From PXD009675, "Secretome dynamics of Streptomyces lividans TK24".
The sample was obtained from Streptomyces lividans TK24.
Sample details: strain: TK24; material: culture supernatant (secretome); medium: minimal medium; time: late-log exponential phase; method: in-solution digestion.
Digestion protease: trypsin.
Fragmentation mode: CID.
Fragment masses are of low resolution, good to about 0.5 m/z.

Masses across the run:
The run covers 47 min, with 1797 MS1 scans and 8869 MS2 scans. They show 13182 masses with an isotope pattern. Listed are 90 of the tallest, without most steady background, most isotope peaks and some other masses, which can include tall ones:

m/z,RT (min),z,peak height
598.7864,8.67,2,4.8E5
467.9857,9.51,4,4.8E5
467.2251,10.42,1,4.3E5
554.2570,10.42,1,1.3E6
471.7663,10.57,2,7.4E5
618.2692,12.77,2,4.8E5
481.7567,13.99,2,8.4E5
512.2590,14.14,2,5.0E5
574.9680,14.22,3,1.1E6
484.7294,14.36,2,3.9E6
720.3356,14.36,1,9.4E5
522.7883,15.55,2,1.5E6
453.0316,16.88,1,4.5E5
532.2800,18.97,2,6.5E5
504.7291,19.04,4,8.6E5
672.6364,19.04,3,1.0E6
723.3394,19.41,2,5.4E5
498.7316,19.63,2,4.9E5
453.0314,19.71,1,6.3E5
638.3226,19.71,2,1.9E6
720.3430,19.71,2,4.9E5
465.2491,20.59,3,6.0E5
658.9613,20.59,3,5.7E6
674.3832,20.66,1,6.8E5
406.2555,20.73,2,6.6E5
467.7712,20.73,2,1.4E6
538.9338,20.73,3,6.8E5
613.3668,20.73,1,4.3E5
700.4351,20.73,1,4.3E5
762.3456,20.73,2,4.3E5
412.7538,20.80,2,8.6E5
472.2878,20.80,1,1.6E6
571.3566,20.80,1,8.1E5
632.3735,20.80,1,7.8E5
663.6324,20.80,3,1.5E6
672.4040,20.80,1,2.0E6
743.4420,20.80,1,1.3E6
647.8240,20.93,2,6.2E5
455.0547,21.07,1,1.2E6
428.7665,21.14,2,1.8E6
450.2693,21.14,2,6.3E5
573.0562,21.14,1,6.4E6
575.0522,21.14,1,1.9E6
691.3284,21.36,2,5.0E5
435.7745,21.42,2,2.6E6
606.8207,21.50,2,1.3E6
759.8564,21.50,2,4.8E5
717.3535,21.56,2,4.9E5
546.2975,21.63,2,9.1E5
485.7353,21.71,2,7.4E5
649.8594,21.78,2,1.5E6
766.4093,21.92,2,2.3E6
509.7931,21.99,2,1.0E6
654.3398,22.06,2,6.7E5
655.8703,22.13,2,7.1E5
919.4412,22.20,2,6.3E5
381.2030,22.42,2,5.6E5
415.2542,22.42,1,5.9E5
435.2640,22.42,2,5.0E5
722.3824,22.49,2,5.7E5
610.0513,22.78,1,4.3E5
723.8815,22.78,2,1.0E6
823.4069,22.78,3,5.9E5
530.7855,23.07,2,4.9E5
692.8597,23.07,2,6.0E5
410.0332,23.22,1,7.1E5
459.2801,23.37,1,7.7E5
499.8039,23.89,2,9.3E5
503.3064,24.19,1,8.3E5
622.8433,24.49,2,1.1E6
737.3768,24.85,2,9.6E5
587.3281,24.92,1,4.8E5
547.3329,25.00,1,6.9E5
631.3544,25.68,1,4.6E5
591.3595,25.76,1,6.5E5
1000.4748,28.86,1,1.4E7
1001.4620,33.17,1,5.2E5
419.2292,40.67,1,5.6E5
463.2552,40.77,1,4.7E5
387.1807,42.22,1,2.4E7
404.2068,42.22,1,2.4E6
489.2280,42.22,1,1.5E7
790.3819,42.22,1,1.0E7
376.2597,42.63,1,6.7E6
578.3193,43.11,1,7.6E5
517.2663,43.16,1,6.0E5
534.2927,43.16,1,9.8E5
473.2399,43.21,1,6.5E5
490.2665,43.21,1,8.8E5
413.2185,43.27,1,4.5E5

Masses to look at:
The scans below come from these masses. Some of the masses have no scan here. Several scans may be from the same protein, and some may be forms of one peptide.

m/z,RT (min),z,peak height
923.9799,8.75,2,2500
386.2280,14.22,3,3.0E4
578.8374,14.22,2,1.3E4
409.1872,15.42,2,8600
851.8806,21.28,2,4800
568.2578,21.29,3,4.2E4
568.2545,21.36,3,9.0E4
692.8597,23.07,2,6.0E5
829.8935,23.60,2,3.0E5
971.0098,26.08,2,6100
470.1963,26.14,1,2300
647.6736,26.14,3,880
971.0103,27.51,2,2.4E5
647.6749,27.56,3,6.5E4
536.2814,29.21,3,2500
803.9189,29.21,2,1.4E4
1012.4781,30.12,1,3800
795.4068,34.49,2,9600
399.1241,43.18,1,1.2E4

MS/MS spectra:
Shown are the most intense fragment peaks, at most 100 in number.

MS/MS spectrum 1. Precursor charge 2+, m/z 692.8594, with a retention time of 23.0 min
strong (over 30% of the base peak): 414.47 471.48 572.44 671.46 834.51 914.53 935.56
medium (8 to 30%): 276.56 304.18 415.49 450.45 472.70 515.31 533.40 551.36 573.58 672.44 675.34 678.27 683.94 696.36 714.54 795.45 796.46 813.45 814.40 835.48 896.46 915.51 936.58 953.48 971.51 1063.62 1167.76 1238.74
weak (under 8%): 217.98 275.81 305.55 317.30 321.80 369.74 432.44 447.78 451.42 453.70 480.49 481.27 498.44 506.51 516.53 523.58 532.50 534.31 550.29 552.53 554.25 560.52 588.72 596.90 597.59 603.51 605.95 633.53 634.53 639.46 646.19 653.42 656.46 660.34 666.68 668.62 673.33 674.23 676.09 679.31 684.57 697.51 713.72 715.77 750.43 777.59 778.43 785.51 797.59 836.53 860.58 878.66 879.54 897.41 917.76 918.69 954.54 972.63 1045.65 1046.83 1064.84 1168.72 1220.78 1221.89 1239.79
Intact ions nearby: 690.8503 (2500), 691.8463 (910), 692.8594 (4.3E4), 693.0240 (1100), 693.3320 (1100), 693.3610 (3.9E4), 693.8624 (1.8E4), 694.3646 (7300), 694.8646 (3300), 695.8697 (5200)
Putative peptide: SSFQTYVTGPVAK
Confidence: firm
Peaks accounted for:
y6 572.44
y7 671.46
y5 471.48
y9 935.56
y8 834.51
y4 414.47
b8 914.53
b7 813.45
y6 M+1 573.58
b8-H2O 896.46
b7-H2O 795.45
y7 M+1 672.44
y9 M+1 936.58
b9 971.51
y8 M+1 835.48
y10 1063.62
b9-H2O 953.48
b5 551.36
precursor-H2O(2+) 683.94
b5-H2O 533.40
b6-H2O 696.36
b7 M+1 814.40
b8 M+1 915.51
y4 M+1 415.49
b3-H2O 304.18
b4 450.45
b11 1167.76
b12 1238.74
b9 M+1 972.63
y11(2+) 605.95
b12 M+1 1239.79
b5 M+1 552.53
y10-H2O 1045.65
y7-H2O 653.42
b4 M+1 451.42
y3 317.30
b11 M+1 1168.72

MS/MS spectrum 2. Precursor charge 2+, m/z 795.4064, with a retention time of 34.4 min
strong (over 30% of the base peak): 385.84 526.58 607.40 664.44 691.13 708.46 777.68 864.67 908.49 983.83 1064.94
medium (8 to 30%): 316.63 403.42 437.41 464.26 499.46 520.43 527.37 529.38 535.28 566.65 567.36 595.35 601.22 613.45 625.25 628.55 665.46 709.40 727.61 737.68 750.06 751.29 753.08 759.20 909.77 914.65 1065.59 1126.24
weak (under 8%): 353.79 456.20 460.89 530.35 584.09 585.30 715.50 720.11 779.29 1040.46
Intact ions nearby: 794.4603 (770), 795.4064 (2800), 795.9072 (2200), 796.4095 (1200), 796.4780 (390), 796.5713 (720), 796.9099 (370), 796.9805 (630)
Putative peptide: (-17.03)-QVPFASLSLGGIDM(+15.99)R
Confidence: firm
Peaks accounted for:
y6 664.44
y8 864.67
b5 526.58
y10 1064.94
y7 777.68
y5 607.40
b10 983.83
y6 M+1 665.46
b6 613.45
b6-H2O 595.35
y3 or b4-H2O 437.41
b9-NH3 909.77

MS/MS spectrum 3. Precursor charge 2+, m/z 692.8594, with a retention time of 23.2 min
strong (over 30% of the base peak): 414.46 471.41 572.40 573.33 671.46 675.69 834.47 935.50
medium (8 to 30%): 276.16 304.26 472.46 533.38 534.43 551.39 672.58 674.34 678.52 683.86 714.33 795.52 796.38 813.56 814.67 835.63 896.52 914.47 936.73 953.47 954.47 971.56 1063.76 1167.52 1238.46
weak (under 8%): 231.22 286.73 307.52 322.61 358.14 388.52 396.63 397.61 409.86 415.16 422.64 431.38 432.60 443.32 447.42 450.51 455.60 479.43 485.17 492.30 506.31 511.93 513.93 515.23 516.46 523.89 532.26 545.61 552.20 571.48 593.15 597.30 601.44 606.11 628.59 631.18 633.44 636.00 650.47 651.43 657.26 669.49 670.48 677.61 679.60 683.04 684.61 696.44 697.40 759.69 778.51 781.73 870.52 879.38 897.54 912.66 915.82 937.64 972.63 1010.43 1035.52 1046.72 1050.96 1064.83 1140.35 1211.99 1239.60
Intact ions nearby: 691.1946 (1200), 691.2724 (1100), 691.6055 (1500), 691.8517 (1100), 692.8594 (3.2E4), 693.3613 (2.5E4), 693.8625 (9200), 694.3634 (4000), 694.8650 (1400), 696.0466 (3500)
Same precursor as scan 1 and at about the same time. Shared peaks include scan 1's b12, y4, y5, y6, y7, y8, y9 and y10.
Putative peptide: SSFQTYVTGPVAK
Confidence: firm
Peaks accounted for:
y6 572.40
y5 471.41
y7 671.46
y9 935.50
y4 414.46
y8 834.47
y6 M+1 573.33
y8 M+1 835.63
b7-H2O 795.52
b7 813.56
y7 M+1 672.58
b6 714.33
b9 971.56
b9-H2O 953.47
b11 1167.52
y10 1063.76
y5 M+1 472.46
b5 551.39
b8 914.47
b3-H2O 304.26
precursor-H2O(2+) 683.86
b12 1238.46
b7 M+1 814.67
b5-NH3 534.43
b5-H2O 533.38
b8-H2O 896.52
b6-NH3 697.40
b6-H2O 696.44
b9 M+1 972.63
b12 M+1 1239.60
y10 M+1 1064.83
b5 M+1 552.20

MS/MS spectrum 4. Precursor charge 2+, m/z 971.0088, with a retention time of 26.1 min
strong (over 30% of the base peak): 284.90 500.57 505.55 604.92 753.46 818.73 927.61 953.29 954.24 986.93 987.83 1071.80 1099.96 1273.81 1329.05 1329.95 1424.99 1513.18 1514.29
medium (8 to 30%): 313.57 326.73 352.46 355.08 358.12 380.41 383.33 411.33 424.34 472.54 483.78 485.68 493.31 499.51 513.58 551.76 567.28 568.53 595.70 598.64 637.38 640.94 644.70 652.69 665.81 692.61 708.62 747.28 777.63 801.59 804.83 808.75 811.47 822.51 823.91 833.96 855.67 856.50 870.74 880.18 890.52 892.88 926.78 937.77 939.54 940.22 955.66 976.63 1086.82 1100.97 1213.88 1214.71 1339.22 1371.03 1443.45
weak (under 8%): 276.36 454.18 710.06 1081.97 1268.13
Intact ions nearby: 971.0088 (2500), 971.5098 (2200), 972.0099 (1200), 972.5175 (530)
Putative peptide: GGGGTVALDNLPATLTAEGAR
Confidence: good
Peaks accounted for:
y10 986.93
y15 1513.18
y13 1329.05
y13 M+1 1329.95
y8 818.73
y11 1099.96
b7 500.57
y15 M+1 1514.29
y12 1213.88
y11 M+1 1100.97
b8-H2O 595.70
a7 472.54
b11-H2O 937.77
b11 955.66
y12 M+1 1214.71
y11-H2O 1081.97

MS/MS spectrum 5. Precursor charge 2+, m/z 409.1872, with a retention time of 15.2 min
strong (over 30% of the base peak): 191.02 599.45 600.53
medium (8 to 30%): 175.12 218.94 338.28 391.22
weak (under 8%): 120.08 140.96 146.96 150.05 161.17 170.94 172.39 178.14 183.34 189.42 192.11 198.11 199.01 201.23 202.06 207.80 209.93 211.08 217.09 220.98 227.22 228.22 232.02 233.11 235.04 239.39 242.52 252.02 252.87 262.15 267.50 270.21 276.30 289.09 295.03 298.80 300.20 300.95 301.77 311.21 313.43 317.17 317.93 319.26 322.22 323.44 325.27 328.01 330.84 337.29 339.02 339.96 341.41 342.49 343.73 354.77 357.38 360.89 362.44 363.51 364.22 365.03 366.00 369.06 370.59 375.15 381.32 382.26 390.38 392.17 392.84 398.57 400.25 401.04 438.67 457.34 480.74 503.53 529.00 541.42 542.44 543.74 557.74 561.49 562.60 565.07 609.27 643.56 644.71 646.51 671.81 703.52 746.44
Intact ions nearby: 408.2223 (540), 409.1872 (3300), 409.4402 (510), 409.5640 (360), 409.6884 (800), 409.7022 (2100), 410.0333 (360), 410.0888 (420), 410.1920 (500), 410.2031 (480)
Putative peptide: AFGGM(+15.99)YR
Confidence: good
Peaks accounted for:
y5 599.45
y5 M+1 600.53
a2 191.02
b2 218.94
y2 338.28
y1 175.12
imm. F 120.08
y4 542.44
y6 746.44
b3 276.30
b2-H2O 201.23

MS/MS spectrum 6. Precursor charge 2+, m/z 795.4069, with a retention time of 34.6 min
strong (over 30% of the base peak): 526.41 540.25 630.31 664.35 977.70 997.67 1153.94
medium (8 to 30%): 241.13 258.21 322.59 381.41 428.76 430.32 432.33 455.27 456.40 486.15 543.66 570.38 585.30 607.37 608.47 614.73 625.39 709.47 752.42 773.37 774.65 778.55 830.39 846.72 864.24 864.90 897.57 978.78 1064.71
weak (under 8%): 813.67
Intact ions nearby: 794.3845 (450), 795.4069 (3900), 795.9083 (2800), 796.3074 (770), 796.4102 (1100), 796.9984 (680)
Same precursor as scan 2 and at about the same time. Recurring here: scan 2's b5, y5, y6 and y10.
Putative peptide: (-17.03)-QVPFASLSLGGIDM(+15.99)R
Confidence: firm
Peaks accounted for:
b5 526.41
y6 664.35
y9 977.70
b12 1153.94
b7-NH3 709.47
y9 M+1 978.78
y5 607.37
b4 455.27
y5 M+1 608.47
y10 1064.71
b8 813.67

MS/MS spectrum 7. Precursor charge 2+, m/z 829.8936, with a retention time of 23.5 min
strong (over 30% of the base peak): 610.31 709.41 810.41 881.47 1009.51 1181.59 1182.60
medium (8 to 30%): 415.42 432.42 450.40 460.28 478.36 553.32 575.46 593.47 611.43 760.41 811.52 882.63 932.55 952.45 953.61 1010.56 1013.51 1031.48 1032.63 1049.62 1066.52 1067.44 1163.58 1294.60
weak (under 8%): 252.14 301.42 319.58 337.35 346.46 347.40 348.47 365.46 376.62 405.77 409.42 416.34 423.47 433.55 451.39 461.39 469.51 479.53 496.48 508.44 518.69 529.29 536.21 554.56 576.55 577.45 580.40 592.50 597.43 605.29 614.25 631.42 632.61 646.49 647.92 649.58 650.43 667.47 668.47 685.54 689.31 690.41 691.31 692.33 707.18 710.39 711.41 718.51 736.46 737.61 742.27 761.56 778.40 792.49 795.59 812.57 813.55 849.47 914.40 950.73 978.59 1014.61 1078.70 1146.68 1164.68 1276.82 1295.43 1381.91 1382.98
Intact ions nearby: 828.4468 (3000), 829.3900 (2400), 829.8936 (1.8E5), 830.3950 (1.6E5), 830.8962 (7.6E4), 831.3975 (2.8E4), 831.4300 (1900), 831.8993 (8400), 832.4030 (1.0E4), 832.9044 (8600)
Putative peptide: GGYSLN(+0.98)GGAATVGGSSFR
Confidence: firm
Peaks accounted for:
y13 1181.59
y6 610.31
y8 810.41
y9 881.47
y13 M+1 1182.60
y11 1009.51
y7 709.41
y12 1066.52
b12-H2O 1031.48
y8 M+1 811.52
y6 M+1 611.43
y10 952.45
y11 M+1 1010.56
y9 M+1 882.63
b14 1163.58
b11-H2O 932.55
y12 M+1 1067.44
b9-H2O 760.41
y9-H2O(2+) 432.42
b5-H2O 460.28
y5 553.32
y10 M+1 953.61
y14 1294.60
b12-H2O M+1 1032.63
a5 450.40
b5 or y4-H2O 478.36
b12 1049.62
b8-H2O 689.31
b7 650.43
b14 M+1 1164.68
y7 M+1 710.39
b9 778.40
y14 M+1 1295.43
b9-H2O M+1 761.56
b10 849.47
b5-H2O M+1 461.39

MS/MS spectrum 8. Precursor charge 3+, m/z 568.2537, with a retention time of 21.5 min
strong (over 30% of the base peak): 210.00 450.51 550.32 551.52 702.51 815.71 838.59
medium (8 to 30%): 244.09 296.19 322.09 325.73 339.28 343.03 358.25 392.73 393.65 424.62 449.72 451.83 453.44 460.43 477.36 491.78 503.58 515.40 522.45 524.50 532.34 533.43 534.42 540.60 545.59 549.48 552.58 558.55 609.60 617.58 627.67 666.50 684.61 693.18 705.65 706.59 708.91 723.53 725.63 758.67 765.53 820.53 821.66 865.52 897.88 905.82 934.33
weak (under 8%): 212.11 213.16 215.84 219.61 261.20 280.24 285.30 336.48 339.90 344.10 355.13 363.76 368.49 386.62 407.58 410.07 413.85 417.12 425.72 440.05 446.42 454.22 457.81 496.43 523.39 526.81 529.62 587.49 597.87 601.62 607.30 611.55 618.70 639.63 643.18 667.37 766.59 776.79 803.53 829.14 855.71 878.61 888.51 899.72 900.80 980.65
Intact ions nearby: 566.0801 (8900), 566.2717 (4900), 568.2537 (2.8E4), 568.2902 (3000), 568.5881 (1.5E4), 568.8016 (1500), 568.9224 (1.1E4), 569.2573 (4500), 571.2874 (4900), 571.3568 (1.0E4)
Putative peptide: FHSATGTYDGDTGAFR
Confidence: firm
Peaks accounted for:
y5 551.52
y4 450.51
b7 702.51
y8 838.59
y5 M+1 552.58
y6 666.50
y5-H2O 533.43
b12(2+) 627.67
y7 723.53
b8 865.52
b2 285.30
b9 980.65
y6 M+1 667.37

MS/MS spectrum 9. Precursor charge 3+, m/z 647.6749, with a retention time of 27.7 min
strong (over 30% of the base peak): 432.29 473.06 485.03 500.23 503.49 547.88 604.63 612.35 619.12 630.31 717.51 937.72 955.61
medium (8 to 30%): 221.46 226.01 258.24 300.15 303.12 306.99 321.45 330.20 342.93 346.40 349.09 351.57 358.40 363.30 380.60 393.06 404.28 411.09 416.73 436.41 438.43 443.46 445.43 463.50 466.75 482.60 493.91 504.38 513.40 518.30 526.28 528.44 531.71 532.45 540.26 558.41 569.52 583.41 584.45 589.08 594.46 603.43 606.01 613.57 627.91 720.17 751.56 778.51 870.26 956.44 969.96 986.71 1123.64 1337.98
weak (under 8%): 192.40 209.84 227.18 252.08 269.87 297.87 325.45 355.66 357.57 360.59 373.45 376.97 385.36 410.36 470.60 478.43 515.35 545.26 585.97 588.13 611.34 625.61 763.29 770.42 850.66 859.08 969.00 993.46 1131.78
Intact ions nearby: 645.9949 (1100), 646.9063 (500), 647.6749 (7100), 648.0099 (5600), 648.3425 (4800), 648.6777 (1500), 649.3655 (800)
Same neutral mass as scan 4, at another charge, but 2 min later. Shared peaks include scan 4's b7, b11 and y10.
Putative peptide: GGGGTVALDNLPATLTAEGAR
Confidence: firm
Peaks accounted for:
y6 604.63
y4 432.29
y5 503.49
b7 500.23
y7 717.51
b11 955.61
y10-H2O(2+) 485.03
y3 or y6(2+) 303.12
y10(2+) 493.91
b16(2+) 720.17
b13 1123.64
y10 986.71
b5 330.20
y5 M+1 504.38
y9(2+) 445.43
b15 1337.98
b11 M+1 956.44
b11(2+) 478.43

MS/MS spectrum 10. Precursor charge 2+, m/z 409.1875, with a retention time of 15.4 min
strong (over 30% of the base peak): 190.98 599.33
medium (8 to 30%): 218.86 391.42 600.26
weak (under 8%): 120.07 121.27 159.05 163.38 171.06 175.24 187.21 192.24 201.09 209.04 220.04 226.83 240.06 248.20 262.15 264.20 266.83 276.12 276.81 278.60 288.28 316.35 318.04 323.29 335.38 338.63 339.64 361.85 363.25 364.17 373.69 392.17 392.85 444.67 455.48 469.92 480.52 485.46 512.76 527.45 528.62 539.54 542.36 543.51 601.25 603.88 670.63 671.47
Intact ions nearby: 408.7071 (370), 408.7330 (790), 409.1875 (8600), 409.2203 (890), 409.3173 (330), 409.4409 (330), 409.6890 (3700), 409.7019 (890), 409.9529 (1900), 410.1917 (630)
Same precursor as scan 5 and at about the same time. Shared peaks include scan 5's b3, y1, y4 and y5.
Putative peptide: AFGGM(+15.99)YR
Confidence: firm
Peaks accounted for:
y5 599.33
a2 190.98
y5 M+1 600.26
imm. F 120.07
y4 542.36
y1 175.24
y3 485.46
b3 276.12

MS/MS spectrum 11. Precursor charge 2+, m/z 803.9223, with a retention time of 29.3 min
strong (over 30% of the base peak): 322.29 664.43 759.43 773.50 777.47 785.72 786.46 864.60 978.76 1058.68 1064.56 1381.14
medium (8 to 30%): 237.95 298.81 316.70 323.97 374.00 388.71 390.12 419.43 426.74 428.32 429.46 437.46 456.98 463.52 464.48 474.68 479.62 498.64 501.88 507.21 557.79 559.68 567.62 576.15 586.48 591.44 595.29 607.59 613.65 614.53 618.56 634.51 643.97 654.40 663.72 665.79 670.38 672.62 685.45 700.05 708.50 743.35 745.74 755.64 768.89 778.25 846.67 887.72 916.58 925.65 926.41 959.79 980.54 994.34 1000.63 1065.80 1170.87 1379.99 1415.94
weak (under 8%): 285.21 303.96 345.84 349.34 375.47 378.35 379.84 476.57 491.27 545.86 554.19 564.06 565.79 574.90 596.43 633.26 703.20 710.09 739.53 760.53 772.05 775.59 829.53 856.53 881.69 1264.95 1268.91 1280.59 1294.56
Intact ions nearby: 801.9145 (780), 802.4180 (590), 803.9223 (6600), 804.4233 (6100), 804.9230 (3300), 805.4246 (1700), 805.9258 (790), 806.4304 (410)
Compared with scan 6, this peptide measures about 17.03 Da heavier. The peaks in common include scan 6's y6 and y10. Moved by the same mass: scan 6's b12 to 1170.87.
Putative peptide: QVPFASLSLGGIDM(+15.99)R
Confidence: good
Peaks accounted for:
y6 664.43
y7 777.47
y8 864.60
y2 322.29
y10 1064.56
b9-H2O 925.65
b12 1170.87
b10 1000.63
b13-NH3 1268.91

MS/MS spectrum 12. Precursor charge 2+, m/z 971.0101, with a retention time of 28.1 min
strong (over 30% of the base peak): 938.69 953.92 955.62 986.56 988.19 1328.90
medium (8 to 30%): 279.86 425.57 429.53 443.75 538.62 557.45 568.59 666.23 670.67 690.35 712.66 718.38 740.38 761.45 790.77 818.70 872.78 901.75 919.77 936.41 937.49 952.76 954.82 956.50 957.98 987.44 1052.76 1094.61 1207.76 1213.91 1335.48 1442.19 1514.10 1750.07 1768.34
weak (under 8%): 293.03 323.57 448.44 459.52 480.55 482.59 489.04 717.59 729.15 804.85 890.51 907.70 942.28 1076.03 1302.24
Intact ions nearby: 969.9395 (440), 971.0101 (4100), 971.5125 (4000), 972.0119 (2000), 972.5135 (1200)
Same precursor as scan 4, but 2 min later. Shared peaks include that scan's b11, y8, y10, y12 and y13.
Putative peptide: GGGGTVALDNLPATLTAEGAR
Confidence: good
Peaks accounted for:
y10 986.56
b11 955.62
y13 1328.90
b11-NH3 938.69
y12 1213.91
y9-NH3 872.78
b11-H2O 937.49
y14 1442.19
y10 M+1 987.44
y8 818.70
y14-H2O(2+) 712.66
b12 1052.76
b20-NH3 1750.07
b11 M+1 956.50
b6 429.53
b14-NH3 1207.76
y7 717.59
b7-H2O 482.59

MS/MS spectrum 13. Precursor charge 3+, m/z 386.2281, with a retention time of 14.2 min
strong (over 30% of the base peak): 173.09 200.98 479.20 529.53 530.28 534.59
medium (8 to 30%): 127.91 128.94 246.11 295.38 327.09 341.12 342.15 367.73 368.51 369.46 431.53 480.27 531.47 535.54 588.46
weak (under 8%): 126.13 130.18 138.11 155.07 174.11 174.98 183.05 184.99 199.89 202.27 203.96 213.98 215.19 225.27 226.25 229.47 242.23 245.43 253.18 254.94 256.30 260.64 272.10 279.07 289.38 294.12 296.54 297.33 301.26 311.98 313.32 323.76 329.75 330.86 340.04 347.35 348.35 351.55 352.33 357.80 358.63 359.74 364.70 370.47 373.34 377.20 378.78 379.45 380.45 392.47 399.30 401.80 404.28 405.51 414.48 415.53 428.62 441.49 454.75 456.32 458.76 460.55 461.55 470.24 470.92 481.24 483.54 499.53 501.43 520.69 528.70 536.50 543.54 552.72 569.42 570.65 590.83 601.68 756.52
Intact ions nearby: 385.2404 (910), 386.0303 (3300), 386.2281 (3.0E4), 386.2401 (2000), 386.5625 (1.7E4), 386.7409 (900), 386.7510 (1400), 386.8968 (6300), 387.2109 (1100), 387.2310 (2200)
Putative peptide: VTEAPAKLTAR
Confidence: firm
Peaks accounted for:
y9(2+) 479.20
b2 200.98
y10(2+) 529.53
a2 173.09
y5 588.46
y2 246.11
y7 756.52

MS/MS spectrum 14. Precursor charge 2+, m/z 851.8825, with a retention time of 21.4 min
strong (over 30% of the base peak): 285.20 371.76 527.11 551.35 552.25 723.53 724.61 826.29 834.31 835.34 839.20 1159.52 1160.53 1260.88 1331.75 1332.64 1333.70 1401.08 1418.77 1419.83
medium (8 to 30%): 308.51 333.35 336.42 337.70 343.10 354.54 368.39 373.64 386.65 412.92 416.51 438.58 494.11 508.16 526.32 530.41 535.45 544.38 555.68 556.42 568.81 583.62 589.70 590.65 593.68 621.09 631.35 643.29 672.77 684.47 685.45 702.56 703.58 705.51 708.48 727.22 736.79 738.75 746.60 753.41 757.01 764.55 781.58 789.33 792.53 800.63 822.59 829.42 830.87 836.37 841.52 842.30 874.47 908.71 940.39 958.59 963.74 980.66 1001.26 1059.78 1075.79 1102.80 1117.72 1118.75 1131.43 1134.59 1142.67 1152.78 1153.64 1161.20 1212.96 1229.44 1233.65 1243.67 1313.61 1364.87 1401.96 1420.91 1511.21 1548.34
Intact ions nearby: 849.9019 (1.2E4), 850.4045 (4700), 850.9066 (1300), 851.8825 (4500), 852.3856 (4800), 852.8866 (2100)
Same neutral mass as scan 8, at another charge and at about the same time. The peaks in common include that scan's b2, b7, b9, y5 and y7.
Putative peptide: FHSATGTYDGDTGAFR
Confidence: good
Peaks accounted for:
y11 1159.52
y14 1418.77
y5 551.35
b2 285.20
y14 M+1 1419.83
y7 723.53
y13 1331.75
y11 M+1 1160.53
y12 1260.88
y7 M+1 724.61
b7 702.56
y12-NH3 1243.67
b9 980.66
b11 1152.78
b5 544.38
y7-H2O 705.51
b7-H2O 684.47
y10 1102.80
b5-H2O 526.32
b7 M+1 703.58
b11-H2O 1134.59

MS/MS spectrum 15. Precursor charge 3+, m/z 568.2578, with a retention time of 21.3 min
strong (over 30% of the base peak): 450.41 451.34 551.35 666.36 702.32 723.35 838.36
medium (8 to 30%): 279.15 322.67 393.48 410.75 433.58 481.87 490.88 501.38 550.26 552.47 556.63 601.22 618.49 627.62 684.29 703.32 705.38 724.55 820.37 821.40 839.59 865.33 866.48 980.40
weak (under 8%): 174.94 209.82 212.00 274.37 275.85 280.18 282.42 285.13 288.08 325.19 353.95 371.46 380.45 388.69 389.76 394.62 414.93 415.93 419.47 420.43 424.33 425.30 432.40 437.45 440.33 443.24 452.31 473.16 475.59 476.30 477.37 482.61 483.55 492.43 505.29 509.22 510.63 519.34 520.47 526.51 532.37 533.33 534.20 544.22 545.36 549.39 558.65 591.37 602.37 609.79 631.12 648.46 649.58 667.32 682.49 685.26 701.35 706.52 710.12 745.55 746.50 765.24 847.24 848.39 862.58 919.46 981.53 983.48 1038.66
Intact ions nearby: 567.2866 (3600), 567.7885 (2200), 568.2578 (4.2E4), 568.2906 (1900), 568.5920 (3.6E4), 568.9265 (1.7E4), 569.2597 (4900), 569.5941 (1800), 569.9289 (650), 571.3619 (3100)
The same neutral mass as scan 14, in a different charge state and at about the same time. The peaks in common include scan 14's b2, b5, b7, b9, y5 and y7.
Putative peptide: FHSATGTYDGDTGAFR
Confidence: good
Peaks accounted for:
y4 450.41
b7 702.32
y5 551.35
y7 723.35
y8 838.36
y4 M+1 451.34
y6 666.36
b8 865.33
y7-H2O 705.38
b9(2+) 490.88
b12(2+) 627.62
y5 M+1 552.47
y8-H2O 820.37
b7-H2O 684.29
b12-H2O(2+) 618.49
b7 M+1 703.32
y8-H2O M+1 821.40
b8 M+1 866.48
b9 980.40
y8-H2O(2+) 410.75
b6 601.22
b8(2+) 433.58
y9(2+) 501.38
b9-H2O(2+) 481.87
b5 544.22
b2 285.13
y7-H2O M+1 706.52
b9 M+1 981.53
y6 M+1 667.32
b7-H2O M+1 685.26
b4 443.24
b6 M+1 602.37

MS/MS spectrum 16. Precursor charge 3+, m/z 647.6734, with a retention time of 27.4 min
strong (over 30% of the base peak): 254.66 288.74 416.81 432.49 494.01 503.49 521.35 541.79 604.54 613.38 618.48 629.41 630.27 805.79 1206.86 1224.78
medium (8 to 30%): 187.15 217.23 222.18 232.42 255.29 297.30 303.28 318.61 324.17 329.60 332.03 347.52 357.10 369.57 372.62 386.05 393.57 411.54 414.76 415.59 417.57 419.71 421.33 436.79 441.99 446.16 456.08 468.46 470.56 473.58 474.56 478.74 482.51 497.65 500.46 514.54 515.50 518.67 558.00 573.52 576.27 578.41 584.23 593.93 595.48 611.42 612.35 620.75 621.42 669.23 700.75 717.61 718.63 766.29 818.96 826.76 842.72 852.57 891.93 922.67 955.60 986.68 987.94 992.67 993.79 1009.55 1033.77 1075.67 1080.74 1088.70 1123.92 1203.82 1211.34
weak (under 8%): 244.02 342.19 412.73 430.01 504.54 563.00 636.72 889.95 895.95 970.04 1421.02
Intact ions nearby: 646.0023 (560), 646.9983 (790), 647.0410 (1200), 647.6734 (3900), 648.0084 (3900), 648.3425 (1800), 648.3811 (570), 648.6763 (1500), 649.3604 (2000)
The same precursor as scan 9 and at about the same time. Shared peaks include scan 9's b7, b11, y4, y5, y6, y7, y10 and y10(2+).
Putative peptide: GGGGTVALDNLPATLTAEGAR
Confidence: firm
Peaks accounted for:
y6 604.54
y5 503.49
y4 432.49
y10(2+) 494.01
b14 1224.78
y7 717.61
b8-H2O 595.48
y10 986.68
y3 303.28
b10 842.72
y7 M+1 718.63
b7 500.46
b11 955.60
b16-H2O 1421.02
y5 M+1 504.54

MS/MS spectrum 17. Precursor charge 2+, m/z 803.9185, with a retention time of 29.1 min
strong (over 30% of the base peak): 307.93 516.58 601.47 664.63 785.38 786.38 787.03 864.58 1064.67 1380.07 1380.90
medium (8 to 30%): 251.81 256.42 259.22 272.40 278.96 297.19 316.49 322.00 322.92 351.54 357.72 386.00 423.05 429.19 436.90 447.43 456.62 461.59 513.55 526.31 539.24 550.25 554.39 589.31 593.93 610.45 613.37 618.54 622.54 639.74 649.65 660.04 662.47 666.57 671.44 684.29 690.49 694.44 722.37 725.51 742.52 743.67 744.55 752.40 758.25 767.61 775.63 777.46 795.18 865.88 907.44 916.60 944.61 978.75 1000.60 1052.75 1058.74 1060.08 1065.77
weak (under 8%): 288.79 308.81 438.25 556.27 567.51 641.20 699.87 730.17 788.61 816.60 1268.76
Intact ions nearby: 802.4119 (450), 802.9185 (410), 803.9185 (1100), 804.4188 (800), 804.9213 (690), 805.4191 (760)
Same precursor as scan 11 and at about the same time. The peaks in common include that scan's b10, y6, y7, y8 and y10.
Putative peptide: QVPFASLSLGGIDM(+15.99)R
Confidence: firm
Peaks accounted for:
y13 1380.07
y10 1064.67
y13 M+1 1380.90
y6 664.63
y8 864.58
precursor-H2O(2+) 795.18
b5-NH3 526.31
y13(2+) 690.49
y7 777.46
b7 743.67
y5-H2O 589.31
y10 M+1 1065.77
b7-H2O 725.51
y4 550.25
a3 297.19
b10 1000.60
b6-NH3 613.37
b13-NH3 1268.76

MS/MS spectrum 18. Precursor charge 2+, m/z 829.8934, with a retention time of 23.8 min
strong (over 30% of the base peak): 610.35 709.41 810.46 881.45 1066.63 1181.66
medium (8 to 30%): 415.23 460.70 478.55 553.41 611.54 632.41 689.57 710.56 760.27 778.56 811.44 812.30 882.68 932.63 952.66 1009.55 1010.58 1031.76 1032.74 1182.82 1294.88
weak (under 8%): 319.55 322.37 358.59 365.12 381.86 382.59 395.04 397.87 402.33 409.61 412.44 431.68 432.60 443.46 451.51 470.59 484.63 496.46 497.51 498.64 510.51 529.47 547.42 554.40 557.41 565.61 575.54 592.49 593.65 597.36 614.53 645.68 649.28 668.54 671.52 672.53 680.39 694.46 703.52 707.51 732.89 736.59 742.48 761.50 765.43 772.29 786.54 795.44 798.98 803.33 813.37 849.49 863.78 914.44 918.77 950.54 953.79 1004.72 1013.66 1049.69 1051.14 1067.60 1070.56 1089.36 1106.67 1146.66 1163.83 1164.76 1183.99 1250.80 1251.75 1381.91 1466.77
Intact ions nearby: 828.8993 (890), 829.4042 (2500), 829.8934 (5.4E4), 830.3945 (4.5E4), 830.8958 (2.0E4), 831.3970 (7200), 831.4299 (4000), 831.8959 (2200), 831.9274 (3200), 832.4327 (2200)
The same precursor as scan 7 and at about the same time. Recurring here: that scan's y7, y8, y9, y10, y11, y12, y13 and y14.
Putative peptide: GGYSLN(+0.98)GGAATVGGSSFR
Confidence: firm
Peaks accounted for:
y6 610.35
y13 1181.66
y8 810.46
y9 881.45
y7 709.41
y12 1066.63
y13 M+1 1182.82
y11 1009.55
y5 553.41
y8 M+1 811.44
y6 M+1 611.54
b12-H2O 1031.76
b9-H2O 760.27
y10 952.66
y7 M+1 710.56
y14 1294.88
b11-H2O 932.63
b8-H2O 689.57
b9 778.56
b12-H2O M+1 1032.74
b5 478.55
b7-H2O 632.41
y5 M+1 554.40
y10 M+1 953.79
y12 M+1 1067.60
b4 365.12
b11 950.54
b13 1106.67
b14-NH3 1146.66
y15 1381.91
b15 1250.80
b10 849.49
b17-H2O 1466.77
b8 707.51
b15 M+1 1251.75
y2 322.37

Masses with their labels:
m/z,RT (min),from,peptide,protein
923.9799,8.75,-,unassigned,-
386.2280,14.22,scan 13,VTEAPAKLTAR,Htaa domain-containing protein (A0ABM5R6R1)
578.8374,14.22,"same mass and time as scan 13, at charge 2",VTEAPAKLTAR,Htaa domain-containing protein (A0ABM5R6R1)
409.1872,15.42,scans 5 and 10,AFGGM(+15.99)YR,Htaa domain-containing protein (A0ABM5R6R1)
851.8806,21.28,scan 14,FHSATGTYDGDTGAFR,Htaa domain-containing protein (A0ABM5R6R1)
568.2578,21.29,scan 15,FHSATGTYDGDTGAFR,Htaa domain-containing protein (A0ABM5R6R1)
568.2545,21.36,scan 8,FHSATGTYDGDTGAFR,Htaa domain-containing protein (A0ABM5R6R1)
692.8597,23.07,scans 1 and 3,SSFQTYVTGPVAK,Htaa domain-containing protein (A0ABM5R6R1)
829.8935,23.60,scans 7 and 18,GGYSLN(+0.98)GGAATVGGSSFR,Htaa domain-containing protein (A0ABM5R6R1)
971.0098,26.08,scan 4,GGGGTVALDNLPATLTAEGAR,Htaa domain-containing protein (A0ABM5R6R1)
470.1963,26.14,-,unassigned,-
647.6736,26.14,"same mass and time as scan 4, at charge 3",GGGGTVALDNLPATLTAEGAR,Htaa domain-containing protein (A0ABM5R6R1)
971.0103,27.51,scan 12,GGGGTVALDNLPATLTAEGAR,Htaa domain-containing protein (A0ABM5R6R1)
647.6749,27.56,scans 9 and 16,GGGGTVALDNLPATLTAEGAR,Htaa domain-containing protein (A0ABM5R6R1)
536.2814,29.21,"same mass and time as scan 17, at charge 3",QVPFASLSLGGIDM(+15.99)R,Htaa domain-containing protein (A0ABM5R6R1)
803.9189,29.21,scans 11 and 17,QVPFASLSLGGIDM(+15.99)R,Htaa domain-containing protein (A0ABM5R6R1)
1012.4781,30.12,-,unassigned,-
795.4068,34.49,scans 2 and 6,(-17.03)-QVPFASLSLGGIDM(+15.99)R,Htaa domain-containing protein (A0ABM5R6R1)
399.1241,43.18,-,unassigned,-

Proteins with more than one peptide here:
- Scans 1, 2, 3, 4, 5, 6, 7, 8, 9, 10, 11, 12, 13, 14, 15, 16, 17 and 18: 7 peptides of Htaa domain-containing protein (SLIV_26365, A0ABM5R6R1). These scans cover residues 44-90, 148-183, 356-366 and 370-376 of its 477 residues.